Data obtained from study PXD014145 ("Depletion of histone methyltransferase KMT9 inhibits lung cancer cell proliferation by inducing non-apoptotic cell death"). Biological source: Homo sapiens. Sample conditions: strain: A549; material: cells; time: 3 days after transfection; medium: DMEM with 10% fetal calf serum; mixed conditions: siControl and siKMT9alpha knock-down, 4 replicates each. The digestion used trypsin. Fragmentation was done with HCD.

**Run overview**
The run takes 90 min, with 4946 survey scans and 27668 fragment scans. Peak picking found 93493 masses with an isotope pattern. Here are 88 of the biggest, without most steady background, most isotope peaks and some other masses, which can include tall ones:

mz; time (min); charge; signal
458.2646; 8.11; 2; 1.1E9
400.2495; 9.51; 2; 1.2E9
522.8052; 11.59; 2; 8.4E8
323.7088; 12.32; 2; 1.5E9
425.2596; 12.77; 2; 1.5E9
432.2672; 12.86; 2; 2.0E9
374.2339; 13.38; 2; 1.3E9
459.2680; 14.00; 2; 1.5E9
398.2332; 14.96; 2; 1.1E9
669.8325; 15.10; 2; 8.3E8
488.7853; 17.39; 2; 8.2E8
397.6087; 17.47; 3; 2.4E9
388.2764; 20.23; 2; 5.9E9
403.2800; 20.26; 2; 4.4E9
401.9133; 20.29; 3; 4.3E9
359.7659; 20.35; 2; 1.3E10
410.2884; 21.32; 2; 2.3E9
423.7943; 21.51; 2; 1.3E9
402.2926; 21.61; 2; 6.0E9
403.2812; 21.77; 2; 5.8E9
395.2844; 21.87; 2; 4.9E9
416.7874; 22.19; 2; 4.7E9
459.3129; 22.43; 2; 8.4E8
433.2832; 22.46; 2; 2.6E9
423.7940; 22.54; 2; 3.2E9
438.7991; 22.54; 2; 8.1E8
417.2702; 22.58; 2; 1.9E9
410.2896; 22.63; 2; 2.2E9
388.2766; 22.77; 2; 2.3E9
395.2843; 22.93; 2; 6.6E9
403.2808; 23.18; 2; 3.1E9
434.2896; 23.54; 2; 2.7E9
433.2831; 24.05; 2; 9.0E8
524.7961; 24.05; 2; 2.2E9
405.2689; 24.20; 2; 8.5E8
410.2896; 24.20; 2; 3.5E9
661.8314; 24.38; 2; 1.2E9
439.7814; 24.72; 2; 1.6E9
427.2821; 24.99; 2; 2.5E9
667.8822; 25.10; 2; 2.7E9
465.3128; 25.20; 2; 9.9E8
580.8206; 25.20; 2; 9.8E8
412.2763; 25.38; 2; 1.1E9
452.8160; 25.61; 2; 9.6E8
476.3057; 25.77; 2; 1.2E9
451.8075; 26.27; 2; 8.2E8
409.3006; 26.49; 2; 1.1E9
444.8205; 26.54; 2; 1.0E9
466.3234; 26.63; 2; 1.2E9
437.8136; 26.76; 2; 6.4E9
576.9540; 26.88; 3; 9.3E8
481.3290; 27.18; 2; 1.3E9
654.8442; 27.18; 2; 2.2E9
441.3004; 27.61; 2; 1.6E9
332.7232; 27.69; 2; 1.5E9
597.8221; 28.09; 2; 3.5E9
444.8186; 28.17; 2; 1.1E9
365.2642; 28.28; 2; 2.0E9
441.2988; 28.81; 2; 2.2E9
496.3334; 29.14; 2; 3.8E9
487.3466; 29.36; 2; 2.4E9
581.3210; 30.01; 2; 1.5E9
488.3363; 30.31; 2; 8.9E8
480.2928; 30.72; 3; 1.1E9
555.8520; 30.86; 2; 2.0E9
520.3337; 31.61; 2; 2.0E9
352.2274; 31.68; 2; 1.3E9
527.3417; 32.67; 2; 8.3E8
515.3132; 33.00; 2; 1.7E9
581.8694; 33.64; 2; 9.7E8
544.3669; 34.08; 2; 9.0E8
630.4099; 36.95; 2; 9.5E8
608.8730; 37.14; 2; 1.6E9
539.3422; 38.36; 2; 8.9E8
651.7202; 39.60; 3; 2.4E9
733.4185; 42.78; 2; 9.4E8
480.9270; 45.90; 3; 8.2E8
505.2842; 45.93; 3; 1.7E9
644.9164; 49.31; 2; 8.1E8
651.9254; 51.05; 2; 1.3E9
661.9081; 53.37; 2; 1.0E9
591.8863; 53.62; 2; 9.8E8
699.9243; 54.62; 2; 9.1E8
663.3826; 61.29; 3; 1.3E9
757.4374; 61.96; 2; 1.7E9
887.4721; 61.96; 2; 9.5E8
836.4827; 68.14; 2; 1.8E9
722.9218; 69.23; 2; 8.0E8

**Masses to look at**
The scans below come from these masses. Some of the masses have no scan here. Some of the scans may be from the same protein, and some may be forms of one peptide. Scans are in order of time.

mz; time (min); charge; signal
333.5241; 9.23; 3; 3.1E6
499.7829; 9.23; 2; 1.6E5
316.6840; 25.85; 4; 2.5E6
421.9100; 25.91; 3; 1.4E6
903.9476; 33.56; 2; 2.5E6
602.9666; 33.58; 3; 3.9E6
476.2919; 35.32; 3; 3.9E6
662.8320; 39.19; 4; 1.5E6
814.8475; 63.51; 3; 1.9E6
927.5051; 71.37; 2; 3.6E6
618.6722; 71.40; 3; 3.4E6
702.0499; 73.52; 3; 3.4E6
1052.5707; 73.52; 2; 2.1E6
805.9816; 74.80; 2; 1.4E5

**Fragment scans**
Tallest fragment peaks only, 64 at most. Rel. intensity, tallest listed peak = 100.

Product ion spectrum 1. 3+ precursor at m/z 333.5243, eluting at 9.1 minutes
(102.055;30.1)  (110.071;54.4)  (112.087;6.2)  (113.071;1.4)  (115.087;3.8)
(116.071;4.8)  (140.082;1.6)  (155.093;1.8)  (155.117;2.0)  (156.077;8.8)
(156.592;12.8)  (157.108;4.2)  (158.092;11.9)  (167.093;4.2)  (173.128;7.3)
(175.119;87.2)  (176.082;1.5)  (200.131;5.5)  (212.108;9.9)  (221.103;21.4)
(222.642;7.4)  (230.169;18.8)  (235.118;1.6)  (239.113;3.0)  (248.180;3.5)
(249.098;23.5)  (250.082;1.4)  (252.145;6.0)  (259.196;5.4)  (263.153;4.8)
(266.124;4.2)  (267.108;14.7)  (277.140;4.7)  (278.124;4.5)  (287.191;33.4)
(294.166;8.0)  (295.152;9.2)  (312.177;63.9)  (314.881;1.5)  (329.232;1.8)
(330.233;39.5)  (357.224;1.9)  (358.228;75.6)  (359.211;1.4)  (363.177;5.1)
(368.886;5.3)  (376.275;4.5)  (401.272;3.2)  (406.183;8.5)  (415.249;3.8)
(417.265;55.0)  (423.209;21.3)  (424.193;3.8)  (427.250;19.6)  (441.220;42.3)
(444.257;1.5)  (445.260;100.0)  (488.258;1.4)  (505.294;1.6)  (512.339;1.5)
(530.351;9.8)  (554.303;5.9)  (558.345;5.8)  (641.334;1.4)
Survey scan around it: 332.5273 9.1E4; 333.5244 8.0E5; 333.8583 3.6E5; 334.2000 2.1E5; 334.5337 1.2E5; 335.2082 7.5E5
What it could be: {"(tmt)-GASIEHR": "99%"}
Protein: Ankyrin repeat domain-containing protein 17 (ANKRD17, O75179)
Fragment assignments: {"imm E": 102.055, "imm H": 110.071, "imm R-NH3": 112.087, "y2²⁺": 156.592, "y1-H2O": 157.108, "y1-NH3": 158.092, "y1": 175.119, "y3-H2O²⁺": 212.108, "cleaved tag": 230.169, "internal EH-CO": 239.113, "internal EH-H2O": 249.098, "a1": 259.196, "internal EH": 267.108, "b1": 287.191, "y2-H2O": 294.166, "y2-NH3": 295.152, "y2": 312.177, "a2": 330.233, "b2": 358.228, "a3": 417.265, "y3-H2O": 423.209, "y3-NH3": 424.193, "b3-H2O": 427.250, "y3": 441.220, "b3": 445.260, "a4": 530.351, "y4": 554.303, "b4": 558.345, "y5": 641.334}

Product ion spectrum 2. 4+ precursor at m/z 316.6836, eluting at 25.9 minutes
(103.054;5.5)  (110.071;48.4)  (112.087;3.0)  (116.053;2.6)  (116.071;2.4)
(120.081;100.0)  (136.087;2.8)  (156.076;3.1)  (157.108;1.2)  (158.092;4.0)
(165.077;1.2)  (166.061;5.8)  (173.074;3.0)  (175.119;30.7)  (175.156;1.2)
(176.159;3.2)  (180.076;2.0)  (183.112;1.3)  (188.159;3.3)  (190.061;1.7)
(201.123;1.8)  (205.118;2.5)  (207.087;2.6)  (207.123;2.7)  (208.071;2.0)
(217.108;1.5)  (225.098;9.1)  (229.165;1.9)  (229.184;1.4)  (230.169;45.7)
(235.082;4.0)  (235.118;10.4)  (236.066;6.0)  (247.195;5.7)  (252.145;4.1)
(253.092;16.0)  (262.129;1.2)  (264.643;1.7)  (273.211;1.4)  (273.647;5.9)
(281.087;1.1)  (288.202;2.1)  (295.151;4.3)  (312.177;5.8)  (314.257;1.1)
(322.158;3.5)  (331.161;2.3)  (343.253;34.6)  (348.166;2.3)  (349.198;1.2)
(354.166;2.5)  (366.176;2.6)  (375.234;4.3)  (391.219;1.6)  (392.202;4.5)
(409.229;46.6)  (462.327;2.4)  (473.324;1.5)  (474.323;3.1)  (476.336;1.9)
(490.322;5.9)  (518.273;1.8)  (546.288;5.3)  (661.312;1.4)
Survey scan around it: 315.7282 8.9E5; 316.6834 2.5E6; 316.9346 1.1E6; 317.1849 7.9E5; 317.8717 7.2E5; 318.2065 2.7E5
What it could be: {"(tmt)-LFLDHPHR": "99%"}
Protein: Stalled ribosome sensor GCN1 (GCN1, Q92616)
Fragment assignments: {"imm H": 110.071, "imm R-NH3": 112.087, "imm F": 120.081, "y1-H2O": 157.108, "y1-NH3": 158.092, "y1": 175.119, "y3²⁺": 205.118, "internal HP-CO": 207.123, "internal DH-CO": 225.098, "cleaved tag": 230.169, "internal HP": 235.118, "internal DH": 253.092, "y4²⁺": 273.647, "y2-NH3": 295.151, "y2": 312.177, "y5-H2O²⁺": 322.158, "y5²⁺": 331.161, "b1": 343.253, "internal LDH": 366.176, "y3-H2O": 391.219, "y3-NH3": 392.202, "y3": 409.229, "a2": 462.327, "b2": 490.322, "y4": 546.288, "y5": 661.312}

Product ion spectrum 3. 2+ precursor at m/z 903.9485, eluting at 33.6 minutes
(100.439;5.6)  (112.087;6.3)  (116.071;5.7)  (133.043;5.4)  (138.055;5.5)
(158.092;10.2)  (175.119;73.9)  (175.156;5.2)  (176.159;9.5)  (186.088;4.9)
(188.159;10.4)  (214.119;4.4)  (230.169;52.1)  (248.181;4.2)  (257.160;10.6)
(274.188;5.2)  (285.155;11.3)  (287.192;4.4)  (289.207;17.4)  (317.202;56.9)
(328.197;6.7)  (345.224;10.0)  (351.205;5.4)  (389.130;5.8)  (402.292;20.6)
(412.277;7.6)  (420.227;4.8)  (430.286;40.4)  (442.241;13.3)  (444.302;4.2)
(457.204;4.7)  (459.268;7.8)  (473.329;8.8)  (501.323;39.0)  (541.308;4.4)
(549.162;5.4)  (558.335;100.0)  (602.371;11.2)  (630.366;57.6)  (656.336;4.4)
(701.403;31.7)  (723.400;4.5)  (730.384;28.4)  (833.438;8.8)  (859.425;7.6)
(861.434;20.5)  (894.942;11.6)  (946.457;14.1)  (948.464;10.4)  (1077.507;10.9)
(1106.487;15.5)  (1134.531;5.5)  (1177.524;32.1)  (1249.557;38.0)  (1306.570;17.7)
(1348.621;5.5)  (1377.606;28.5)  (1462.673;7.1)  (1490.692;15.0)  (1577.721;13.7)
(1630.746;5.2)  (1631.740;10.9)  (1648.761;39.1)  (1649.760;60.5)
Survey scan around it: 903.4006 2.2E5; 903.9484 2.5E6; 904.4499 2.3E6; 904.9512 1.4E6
What it could be: {"(tmt)-SLAEAC(cam)SEGDVNAVR": "99%"}
Protein: Ankyrin repeat domain-containing protein 17 (ANKRD17, O75179)
Fragment assignments: {"imm R-NH3": 112.087, "imm C(cam)": 133.043, "y1-NH3": 158.092, "y1": 175.119, "internal NA": 186.088, "internal VN": 214.119, "cleaved tag": 230.169, "y2-NH3": 257.160, "y2": 274.188, "internal VNA": 285.155, "a1": 289.207, "b1": 317.202, "y3-NH3": 328.197, "y3": 345.224, "internal SEGD": 389.130, "a2": 402.292, "b2-H2O": 412.277, "b2": 430.286, "y4-NH3": 442.241, "y4": 459.268, "a3": 473.329, "b3": 501.323, "y5-NH3": 541.308, "y5": 558.335, "a4": 602.371, "b4": 630.366, "y6-NH3": 656.336, "b5": 701.403, "y7": 730.384, "a6": 833.438, "y8": 859.425, "b6": 861.434, "prec-H2O²⁺": 894.942, "y9": 946.457, "b7": 948.464, "b8": 1077.507, "y10": 1106.487, "b9": 1134.531, "y11": 1177.524, "b10": 1249.557, "y12": 1306.570, "b11": 1348.621, "y13": 1377.606, "b12": 1462.673, "y14": 1490.692}

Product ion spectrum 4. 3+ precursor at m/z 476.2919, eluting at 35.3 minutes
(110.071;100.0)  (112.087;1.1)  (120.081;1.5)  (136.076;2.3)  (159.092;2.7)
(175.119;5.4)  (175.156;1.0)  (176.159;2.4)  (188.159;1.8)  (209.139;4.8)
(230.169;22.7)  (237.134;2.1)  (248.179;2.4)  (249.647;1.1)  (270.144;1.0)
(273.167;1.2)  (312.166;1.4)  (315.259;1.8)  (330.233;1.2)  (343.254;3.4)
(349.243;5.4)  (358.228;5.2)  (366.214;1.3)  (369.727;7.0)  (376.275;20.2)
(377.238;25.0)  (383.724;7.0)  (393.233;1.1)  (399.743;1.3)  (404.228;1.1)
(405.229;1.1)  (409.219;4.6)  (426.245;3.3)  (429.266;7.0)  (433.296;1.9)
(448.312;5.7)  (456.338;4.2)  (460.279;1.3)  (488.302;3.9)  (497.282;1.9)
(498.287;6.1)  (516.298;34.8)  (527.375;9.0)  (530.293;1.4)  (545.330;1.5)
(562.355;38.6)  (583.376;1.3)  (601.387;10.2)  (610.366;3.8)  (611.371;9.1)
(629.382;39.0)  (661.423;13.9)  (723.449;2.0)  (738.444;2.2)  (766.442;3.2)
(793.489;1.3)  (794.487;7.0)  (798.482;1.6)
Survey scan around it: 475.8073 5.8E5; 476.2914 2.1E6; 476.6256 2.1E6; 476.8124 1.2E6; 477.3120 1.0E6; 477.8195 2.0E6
What it could be: {"(tmt)-QASLHVWK(tmt)": "99%"}
Protein: Stalled ribosome sensor GCN1 (GCN1, Q92616)
Fragment assignments: {"imm H": 110.071, "imm W": 159.092, "internal HV-CO": 209.139, "cleaved tag": 230.169, "internal HV": 237.134, "y2-NH3²⁺": 273.167, "a1": 330.233, "b1": 358.228, "y1": 376.275, "b5²⁺": 383.724, "y4²⁺": 399.743, "internal ASLH": 409.219, "b2": 429.266, "a3": 488.302, "b3-H2O": 498.287, "b3": 516.298, "y2-NH3": 545.330, "y2": 562.355, "a4": 601.387, "b4-H2O": 611.371, "b4": 629.382, "y3": 661.423, "a5": 738.444, "b5": 766.442, "y4": 798.482}

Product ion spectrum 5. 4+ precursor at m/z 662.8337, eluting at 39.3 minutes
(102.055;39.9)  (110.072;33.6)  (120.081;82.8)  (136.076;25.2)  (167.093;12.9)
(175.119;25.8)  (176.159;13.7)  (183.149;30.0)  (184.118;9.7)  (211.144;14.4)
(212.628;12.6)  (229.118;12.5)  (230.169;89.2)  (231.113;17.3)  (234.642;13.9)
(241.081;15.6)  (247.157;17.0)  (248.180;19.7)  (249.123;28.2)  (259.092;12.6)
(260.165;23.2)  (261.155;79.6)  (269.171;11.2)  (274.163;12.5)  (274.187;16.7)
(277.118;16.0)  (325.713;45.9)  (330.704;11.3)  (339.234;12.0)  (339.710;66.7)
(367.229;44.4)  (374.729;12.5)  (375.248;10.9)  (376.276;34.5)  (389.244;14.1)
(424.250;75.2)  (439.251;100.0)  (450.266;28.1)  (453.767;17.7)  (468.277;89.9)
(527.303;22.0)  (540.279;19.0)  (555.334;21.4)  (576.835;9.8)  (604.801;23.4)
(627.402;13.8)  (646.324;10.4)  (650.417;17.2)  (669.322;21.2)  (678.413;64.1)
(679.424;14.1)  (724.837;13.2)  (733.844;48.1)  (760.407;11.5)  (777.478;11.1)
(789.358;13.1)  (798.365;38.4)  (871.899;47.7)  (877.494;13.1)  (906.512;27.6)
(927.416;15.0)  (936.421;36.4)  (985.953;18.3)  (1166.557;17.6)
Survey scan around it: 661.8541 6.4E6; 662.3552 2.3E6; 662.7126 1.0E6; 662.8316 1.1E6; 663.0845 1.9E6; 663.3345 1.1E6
What it could be: {"(tmt)-HTPLVEFEEEESDK(tmt)RESE": "99%"}
Protein: Methylcrotonoyl-CoA carboxylase subunit alpha, mitochondrial (MCCC1, Q96RQ3)
Fragment assignments: {"imm E": 102.055, "imm H": 110.072, "imm F": 120.081, "internal PL-CO": 183.149, "b1²⁺": 184.118, "internal PL": 211.144, "internal VE": 229.118, "cleaved tag": 230.169, "b2²⁺": 234.642, "internal EE-H2O": 241.081, "internal EF-CO": 249.123, "internal EE": 259.092, "b3-H2O²⁺": 274.163, "internal EF": 277.118, "b4-H2O²⁺": 330.704, "a1": 339.234, "b4²⁺": 339.710, "b1": 367.229, "b5²⁺": 389.244, "y5²⁺": 439.251, "b2-H2O": 450.266, "b6²⁺": 453.767, "b2": 468.277, "b7²⁺": 527.303, "y7²⁺": 540.279, "y8²⁺": 604.801, "a4": 650.417, "y9²⁺": 669.322, "b4": 678.413, "y10-H2O²⁺": 724.837, "y10²⁺": 733.844, "b5": 777.478, "y11-H2O²⁺": 789.358, "y11²⁺": 798.365, "y12²⁺": 871.899, "y5": 877.494, "y13-H2O²⁺": 927.416, "y13²⁺": 936.421, "y14²⁺": 985.953}

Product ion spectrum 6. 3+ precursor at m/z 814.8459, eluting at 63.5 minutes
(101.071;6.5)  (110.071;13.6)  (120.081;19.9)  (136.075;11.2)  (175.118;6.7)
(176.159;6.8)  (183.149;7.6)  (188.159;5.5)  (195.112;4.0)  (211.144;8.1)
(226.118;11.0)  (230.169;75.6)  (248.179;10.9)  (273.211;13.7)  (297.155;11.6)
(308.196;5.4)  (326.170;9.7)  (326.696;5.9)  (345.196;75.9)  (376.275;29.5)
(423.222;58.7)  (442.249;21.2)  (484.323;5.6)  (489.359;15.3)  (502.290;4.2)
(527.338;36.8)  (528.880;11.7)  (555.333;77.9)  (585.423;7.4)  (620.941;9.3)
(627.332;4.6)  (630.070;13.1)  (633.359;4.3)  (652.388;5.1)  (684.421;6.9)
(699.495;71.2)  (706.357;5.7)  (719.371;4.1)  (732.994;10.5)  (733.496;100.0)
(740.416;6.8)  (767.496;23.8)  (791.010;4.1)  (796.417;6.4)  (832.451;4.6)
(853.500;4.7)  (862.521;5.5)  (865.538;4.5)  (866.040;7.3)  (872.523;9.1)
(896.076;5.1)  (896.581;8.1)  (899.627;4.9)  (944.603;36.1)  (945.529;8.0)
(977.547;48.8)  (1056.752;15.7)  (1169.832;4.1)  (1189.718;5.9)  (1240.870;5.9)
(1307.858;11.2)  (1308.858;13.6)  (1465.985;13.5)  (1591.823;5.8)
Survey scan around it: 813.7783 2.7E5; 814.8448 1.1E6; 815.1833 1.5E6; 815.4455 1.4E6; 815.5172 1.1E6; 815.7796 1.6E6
What it could be: {"(tmt)-DPLPPLDPQAIK(tmt)PILK(tmt)": "99%"}
Protein: Stalled ribosome sensor GCN1 (GCN1, Q92616)
Fragment assignments: {"imm Q": 101.071, "internal PL-CO": 183.149, "internal PP": 195.112, "internal PL": 211.144, "internal PQ": 226.118, "cleaved tag": 230.169, "internal PQA": 297.155, "internal PLP": 308.196, "internal PLD": 326.170, "b1": 345.196, "y1": 376.275, "internal PPLD": 423.222, "b2": 442.249, "y2": 489.359, "a3": 527.338, "y5²⁺": 528.880, "b3": 555.333, "y6²⁺": 585.423, "y7²⁺": 620.941, "y13³⁺": 630.070, "internal PLPPLD": 633.359, "b4": 652.388, "y4": 699.495, "y9²⁺": 733.496, "internal PQAIK(tmt)": 767.496, "y10²⁺": 791.010, "b6": 862.521, "b12²⁺": 872.523, "y12²⁺": 896.076, "y12²⁺ 13C": 896.581, "y13²⁺": 944.603, "b7": 977.547, "y5": 1056.752, "y6": 1169.832, "y7": 1240.870, "y9": 1465.985}
Likely also present: (tmt)-YFSLIPTGFADEDINK(tmt)R (3+, m/z 815.45): y1 175.118, b3 627.332, b4 740.416, b5 853.500, y12 1591.823

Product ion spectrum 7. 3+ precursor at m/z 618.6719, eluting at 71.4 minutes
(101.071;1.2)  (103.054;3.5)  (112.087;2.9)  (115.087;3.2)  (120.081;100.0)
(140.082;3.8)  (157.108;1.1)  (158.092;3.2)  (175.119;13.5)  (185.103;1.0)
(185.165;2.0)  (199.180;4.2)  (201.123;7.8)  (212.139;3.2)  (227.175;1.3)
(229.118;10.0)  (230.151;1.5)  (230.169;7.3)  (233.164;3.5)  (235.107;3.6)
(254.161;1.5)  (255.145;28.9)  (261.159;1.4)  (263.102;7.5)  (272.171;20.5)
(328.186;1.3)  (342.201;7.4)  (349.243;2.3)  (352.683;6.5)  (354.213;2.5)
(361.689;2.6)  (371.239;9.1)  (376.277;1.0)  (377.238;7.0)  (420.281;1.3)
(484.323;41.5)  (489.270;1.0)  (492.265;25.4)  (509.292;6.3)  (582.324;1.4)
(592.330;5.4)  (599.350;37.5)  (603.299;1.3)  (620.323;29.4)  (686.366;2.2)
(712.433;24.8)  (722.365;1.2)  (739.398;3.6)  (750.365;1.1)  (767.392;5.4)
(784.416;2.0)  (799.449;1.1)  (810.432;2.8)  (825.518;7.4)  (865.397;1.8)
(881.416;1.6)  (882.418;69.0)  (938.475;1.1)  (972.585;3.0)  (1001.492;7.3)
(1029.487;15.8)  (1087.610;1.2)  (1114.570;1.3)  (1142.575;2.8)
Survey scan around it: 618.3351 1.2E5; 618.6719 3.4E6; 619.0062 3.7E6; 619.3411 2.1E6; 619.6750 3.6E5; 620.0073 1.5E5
What it could be: {"(tmt)-FDQFDFLIDIVPR": "99%"}
Protein: Nuclear transcription factor Y subunit gamma (NFYC, Q13952)
Fragment assignments: {"imm Q": 101.071, "imm R-NH3": 112.087, "imm F": 120.081, "y1-H2O": 157.108, "y1-NH3": 158.092, "y1": 175.119, "internal LI-CO": 199.180, "internal ID-CO": 201.123, "internal LI": 227.175, "internal ID": 229.118, "cleaved tag": 230.169, "internal FL-CO": 233.164, "internal FD-CO": 235.107, "y2-H2O": 254.161, "y2-NH3": 255.145, "internal FL": 261.159, "internal FD": 263.102, "y2": 272.171, "internal DIV": 328.186, "internal LID": 342.201, "a1": 349.243, "y3-NH3": 354.213, "y3": 371.239, "b1": 377.238, "y4": 484.323, "internal DFLI": 489.270, "b2": 492.265, "y5-NH3": 582.324, "a3": 592.330, "y5": 599.350, "b3-NH3": 603.299, "b3": 620.323, "y6": 712.433, "a4": 739.398, "b4-NH3": 750.365, "b4": 767.392, "y7": 825.518, "b5-NH3": 865.397, "b5": 882.418, "y8": 972.585, "a6": 1001.492, "b6": 1029.487, "y9": 1087.610, "a7": 1114.570, "b7": 1142.575}

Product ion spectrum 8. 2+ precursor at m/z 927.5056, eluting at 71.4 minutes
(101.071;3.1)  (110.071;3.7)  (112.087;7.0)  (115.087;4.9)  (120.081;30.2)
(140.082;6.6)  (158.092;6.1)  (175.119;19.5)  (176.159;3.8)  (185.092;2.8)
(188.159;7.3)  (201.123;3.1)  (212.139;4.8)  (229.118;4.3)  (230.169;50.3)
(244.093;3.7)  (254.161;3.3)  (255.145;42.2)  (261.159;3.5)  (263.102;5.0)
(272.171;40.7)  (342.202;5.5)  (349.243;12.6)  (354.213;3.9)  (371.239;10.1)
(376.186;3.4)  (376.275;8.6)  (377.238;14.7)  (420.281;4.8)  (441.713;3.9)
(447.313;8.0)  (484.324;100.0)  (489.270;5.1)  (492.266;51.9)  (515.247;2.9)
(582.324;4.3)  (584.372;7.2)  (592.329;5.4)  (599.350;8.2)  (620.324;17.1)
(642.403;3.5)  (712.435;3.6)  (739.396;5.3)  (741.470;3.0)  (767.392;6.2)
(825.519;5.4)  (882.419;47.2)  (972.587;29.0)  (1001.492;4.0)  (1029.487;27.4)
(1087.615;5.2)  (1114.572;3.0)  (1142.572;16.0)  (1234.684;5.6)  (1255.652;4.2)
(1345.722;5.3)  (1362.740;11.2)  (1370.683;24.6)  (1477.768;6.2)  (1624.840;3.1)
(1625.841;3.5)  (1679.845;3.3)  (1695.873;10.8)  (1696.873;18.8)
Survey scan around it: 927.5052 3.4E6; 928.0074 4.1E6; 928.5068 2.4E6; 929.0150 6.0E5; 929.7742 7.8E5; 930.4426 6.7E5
The same neutral mass as scan 7, in a different charge state and at about the same time. The peaks in common include that scan's y2, y3, y4, y5, y6, y7, y8 and y9.
What it could be: {"(tmt)-FDQFDFLIDIVPR": "99%"}
Protein: Nuclear transcription factor Y subunit gamma (NFYC, Q13952)
Fragment assignments: {"imm Q": 101.071, "imm R-NH3": 112.087, "imm F": 120.081, "y1-NH3": 158.092, "y1": 175.119, "internal ID-CO": 201.123, "internal ID": 229.118, "cleaved tag": 230.169, "internal DQ": 244.093, "y2-H2O": 254.161, "y2-NH3": 255.145, "internal FL": 261.159, "internal FD": 263.102, "y2": 272.171, "internal LID": 342.202, "a1": 349.243, "y3-NH3": 354.213, "y3": 371.239, "internal DFL": 376.186, "b1": 377.238, "y4": 484.324, "internal DFLI": 489.270, "b2": 492.266, "y5-NH3": 582.324, "a3": 592.329, "y5": 599.350, "b3": 620.324, "y6": 712.435, "a4": 739.396, "b4": 767.392, "y7": 825.519, "b5": 882.419, "y8": 972.587, "a6": 1001.492, "b6": 1029.487, "y9": 1087.615, "a7": 1114.572, "b7": 1142.572, "y10": 1234.684, "b8": 1255.652, "y11-NH3": 1345.722, "y11": 1362.740, "b9": 1370.683, "y12": 1477.768}

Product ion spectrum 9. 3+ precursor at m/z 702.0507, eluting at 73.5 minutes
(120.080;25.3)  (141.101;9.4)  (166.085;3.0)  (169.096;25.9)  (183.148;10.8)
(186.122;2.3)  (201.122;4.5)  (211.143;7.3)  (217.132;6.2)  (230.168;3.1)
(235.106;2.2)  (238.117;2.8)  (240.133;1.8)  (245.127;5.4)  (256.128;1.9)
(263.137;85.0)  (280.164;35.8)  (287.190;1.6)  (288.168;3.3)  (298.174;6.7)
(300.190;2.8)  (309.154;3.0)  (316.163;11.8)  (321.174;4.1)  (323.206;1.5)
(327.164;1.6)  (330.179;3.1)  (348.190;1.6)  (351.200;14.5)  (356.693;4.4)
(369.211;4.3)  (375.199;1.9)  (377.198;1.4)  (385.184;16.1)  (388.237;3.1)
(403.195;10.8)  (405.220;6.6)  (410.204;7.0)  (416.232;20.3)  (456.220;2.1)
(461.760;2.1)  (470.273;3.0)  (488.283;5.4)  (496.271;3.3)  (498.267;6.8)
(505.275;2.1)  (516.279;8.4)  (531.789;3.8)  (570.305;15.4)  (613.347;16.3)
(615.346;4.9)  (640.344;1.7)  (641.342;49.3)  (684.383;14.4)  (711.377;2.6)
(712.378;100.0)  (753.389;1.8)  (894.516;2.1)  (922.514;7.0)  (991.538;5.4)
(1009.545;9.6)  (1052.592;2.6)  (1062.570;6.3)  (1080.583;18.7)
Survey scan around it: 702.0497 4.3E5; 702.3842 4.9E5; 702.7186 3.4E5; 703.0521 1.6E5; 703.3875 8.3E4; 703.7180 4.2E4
What it could be: {"(tmt)-GEPGAAPLSAPAFSLVFPF": "99%"}
Protein: Stalled ribosome sensor GCN1 (GCN1, Q92616)
Fragment assignments: {"imm F": 120.080, "internal AP-CO": 141.101, "y1": 166.085, "internal AP": 169.096, "internal PL-CO": 183.148, "internal LS": 201.122, "internal PL": 211.143, "cleaved tag": 230.168, "internal FS": 235.106, "internal SAP-H2O": 238.117, "internal AAP": 240.133, "y2-H2O": 245.127, "internal SAP": 256.128, "y2": 263.137, "internal PLS-H2O": 280.164, "b1": 287.190, "internal PLS": 298.174, "internal SLV": 300.190, "internal PAF": 316.163, "internal SAPA": 327.164, "internal FSL-H2O": 330.179, "internal FSL": 348.190, "internal APLS": 369.211, "a2": 388.237, "internal PAFS": 403.195, "y3": 410.204, "b2": 416.232, "internal PAFSL": 516.279, "b4": 570.305, "a5": 613.347, "internal PAFSLV": 615.346, "b5": 641.342, "a6": 684.383, "b6": 712.378, "a8": 894.516, "b8": 922.514, "b9-H2O": 991.538, "b9": 1009.545, "a10": 1052.592, "b10-H2O": 1062.570, "b10": 1080.583}

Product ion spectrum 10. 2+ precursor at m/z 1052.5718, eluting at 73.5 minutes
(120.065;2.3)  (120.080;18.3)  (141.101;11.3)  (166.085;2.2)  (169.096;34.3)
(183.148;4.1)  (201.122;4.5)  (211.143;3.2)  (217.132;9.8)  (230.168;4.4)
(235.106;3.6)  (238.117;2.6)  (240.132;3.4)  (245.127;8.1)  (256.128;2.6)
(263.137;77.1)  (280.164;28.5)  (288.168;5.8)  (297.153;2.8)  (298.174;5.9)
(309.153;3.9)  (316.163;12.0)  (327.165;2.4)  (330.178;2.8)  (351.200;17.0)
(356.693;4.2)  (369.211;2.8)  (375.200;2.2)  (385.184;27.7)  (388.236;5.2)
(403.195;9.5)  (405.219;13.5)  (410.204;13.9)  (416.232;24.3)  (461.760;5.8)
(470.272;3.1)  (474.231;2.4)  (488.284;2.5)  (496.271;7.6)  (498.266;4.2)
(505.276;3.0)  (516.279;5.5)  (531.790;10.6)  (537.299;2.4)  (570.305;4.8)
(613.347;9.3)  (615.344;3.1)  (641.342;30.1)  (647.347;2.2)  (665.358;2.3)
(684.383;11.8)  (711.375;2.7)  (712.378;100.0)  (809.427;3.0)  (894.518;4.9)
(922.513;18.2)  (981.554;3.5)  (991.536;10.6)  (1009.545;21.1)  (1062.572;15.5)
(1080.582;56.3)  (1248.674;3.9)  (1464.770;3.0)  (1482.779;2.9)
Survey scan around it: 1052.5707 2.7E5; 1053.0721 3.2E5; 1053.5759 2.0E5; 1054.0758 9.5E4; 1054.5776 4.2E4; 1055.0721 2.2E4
Same neutral mass as scan 9, in a different charge state and at about the same time. The peaks in common include scan 9's b5, b6, b8, b9, b10, y1, y2 and y3.
What it could be: {"(tmt)-GEPGAAPLSAPAFSLVFPF": "99%"}
Protein: Stalled ribosome sensor GCN1 (GCN1, Q92616)
Fragment assignments: {"imm F": 120.080, "internal AP-CO": 141.101, "y1": 166.085, "internal AP": 169.096, "internal PL-CO": 183.148, "internal LS": 201.122, "internal PL": 211.143, "cleaved tag": 230.168, "internal FS": 235.106, "internal SAP-H2O": 238.117, "internal AAP": 240.132, "y2-H2O": 245.127, "internal SAP": 256.128, "y2": 263.137, "internal PLS-H2O": 280.164, "internal PGAA": 297.153, "internal PLS": 298.174, "internal PAF": 316.163, "internal SAPA": 327.165, "internal APLS": 369.211, "a2": 388.236, "internal PAFS": 403.195, "y3": 410.204, "b2": 416.232, "internal PAFSL": 516.279, "internal PLSAPA": 537.299, "b4": 570.305, "a5": 613.347, "internal PAFSLV": 615.344, "b5": 641.342, "a6": 684.383, "b6": 712.378, "b7": 809.427, "a8": 894.518, "b8": 922.513, "a9": 981.554, "b9-H2O": 991.536, "b9": 1009.545, "b10-H2O": 1062.572, "b10": 1080.582, "b12": 1248.674, "b14-H2O": 1464.770, "b14": 1482.779}

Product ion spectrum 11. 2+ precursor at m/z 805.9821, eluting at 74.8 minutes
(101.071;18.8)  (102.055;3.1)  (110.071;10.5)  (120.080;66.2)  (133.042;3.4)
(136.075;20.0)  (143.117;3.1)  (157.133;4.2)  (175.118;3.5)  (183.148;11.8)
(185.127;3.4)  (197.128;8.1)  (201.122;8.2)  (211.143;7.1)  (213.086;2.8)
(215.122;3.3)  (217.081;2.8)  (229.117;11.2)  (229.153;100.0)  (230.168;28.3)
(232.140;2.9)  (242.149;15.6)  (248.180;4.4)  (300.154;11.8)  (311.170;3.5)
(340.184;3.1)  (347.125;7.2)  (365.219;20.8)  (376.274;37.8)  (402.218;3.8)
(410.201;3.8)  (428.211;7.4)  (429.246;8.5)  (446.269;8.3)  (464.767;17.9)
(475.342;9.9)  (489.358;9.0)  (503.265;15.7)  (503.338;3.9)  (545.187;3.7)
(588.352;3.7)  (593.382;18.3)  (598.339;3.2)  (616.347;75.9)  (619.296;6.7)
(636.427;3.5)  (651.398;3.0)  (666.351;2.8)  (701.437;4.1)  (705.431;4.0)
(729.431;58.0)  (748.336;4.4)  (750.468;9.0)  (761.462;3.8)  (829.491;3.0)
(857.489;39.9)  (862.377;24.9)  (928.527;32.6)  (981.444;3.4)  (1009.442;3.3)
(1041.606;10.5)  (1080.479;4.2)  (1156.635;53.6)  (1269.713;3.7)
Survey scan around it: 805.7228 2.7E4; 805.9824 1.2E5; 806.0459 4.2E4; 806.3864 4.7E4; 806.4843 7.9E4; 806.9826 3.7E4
What it could be: {"(tmt)-GDTLLQALDLLPL": "99%"}
Protein: Stalled ribosome sensor GCN1 (GCN1, Q92616)
Fragment assignments: {"imm Q": 101.071, "internal AL-CO": 157.133, "internal AL": 185.127, "internal LD-CO": 201.122, "y2-H2O": 211.143, "internal DT": 217.081, "internal LD": 229.117, "y2": 229.153, "cleaved tag": 230.168, "internal LQ": 242.149, "internal ALD": 300.154, "b2": 402.218, "internal QALD": 428.211, "b3": 503.265, "a4": 588.352, "b4-H2O": 598.339, "b4": 616.347, "a5": 701.437, "b5": 729.431, "a6": 829.491, "b6": 857.489, "b7": 928.527, "b8": 1041.606, "b9": 1156.635, "b10": 1269.713}

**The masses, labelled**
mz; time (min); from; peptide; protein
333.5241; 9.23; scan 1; (tmt)-GASIEHR; ANKRD17
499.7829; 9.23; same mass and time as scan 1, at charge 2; (tmt)-GASIEHR; ANKRD17
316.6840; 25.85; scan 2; (tmt)-LFLDHPHR; GCN1
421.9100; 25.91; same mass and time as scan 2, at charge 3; (tmt)-LFLDHPHR; GCN1
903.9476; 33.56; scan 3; (tmt)-SLAEAC(cam)SEGDVNAVR; ANKRD17
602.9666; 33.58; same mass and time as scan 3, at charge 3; (tmt)-SLAEAC(cam)SEGDVNAVR; ANKRD17
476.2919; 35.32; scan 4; (tmt)-QASLHVWK(tmt); GCN1
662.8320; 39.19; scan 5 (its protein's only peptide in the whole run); (tmt)-HTPLVEFEEEESDK(tmt)RESE; MCCC1 (rests on one peptide)
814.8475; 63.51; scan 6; (tmt)-DPLPPLDPQAIK(tmt)PILK(tmt); GCN1
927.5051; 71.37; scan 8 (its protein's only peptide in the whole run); (tmt)-FDQFDFLIDIVPR; NFYC (rests on one peptide)
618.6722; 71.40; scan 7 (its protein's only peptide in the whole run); (tmt)-FDQFDFLIDIVPR; NFYC (rests on one peptide)
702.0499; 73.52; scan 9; (tmt)-GEPGAAPLSAPAFSLVFPF; GCN1
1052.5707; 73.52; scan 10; (tmt)-GEPGAAPLSAPAFSLVFPF; GCN1
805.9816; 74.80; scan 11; (tmt)-GDTLLQALDLLPL; GCN1

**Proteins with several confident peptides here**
- Scans 1 and 3: 2 peptides of Ankyrin repeat domain-containing protein 17 (ANKRD17, O75179). These scans cover residues 237-251 and 1106-1112 of its 2603 residues.
- Scans 2, 4, 6, 9, 10 and 11: 5 peptides of Stalled ribosome sensor GCN1 (GCN1, Q92616). These scans cover residues 456-468, 549-556, 966-984, 1902-1909 and 2580-2595 of its 2671 residues.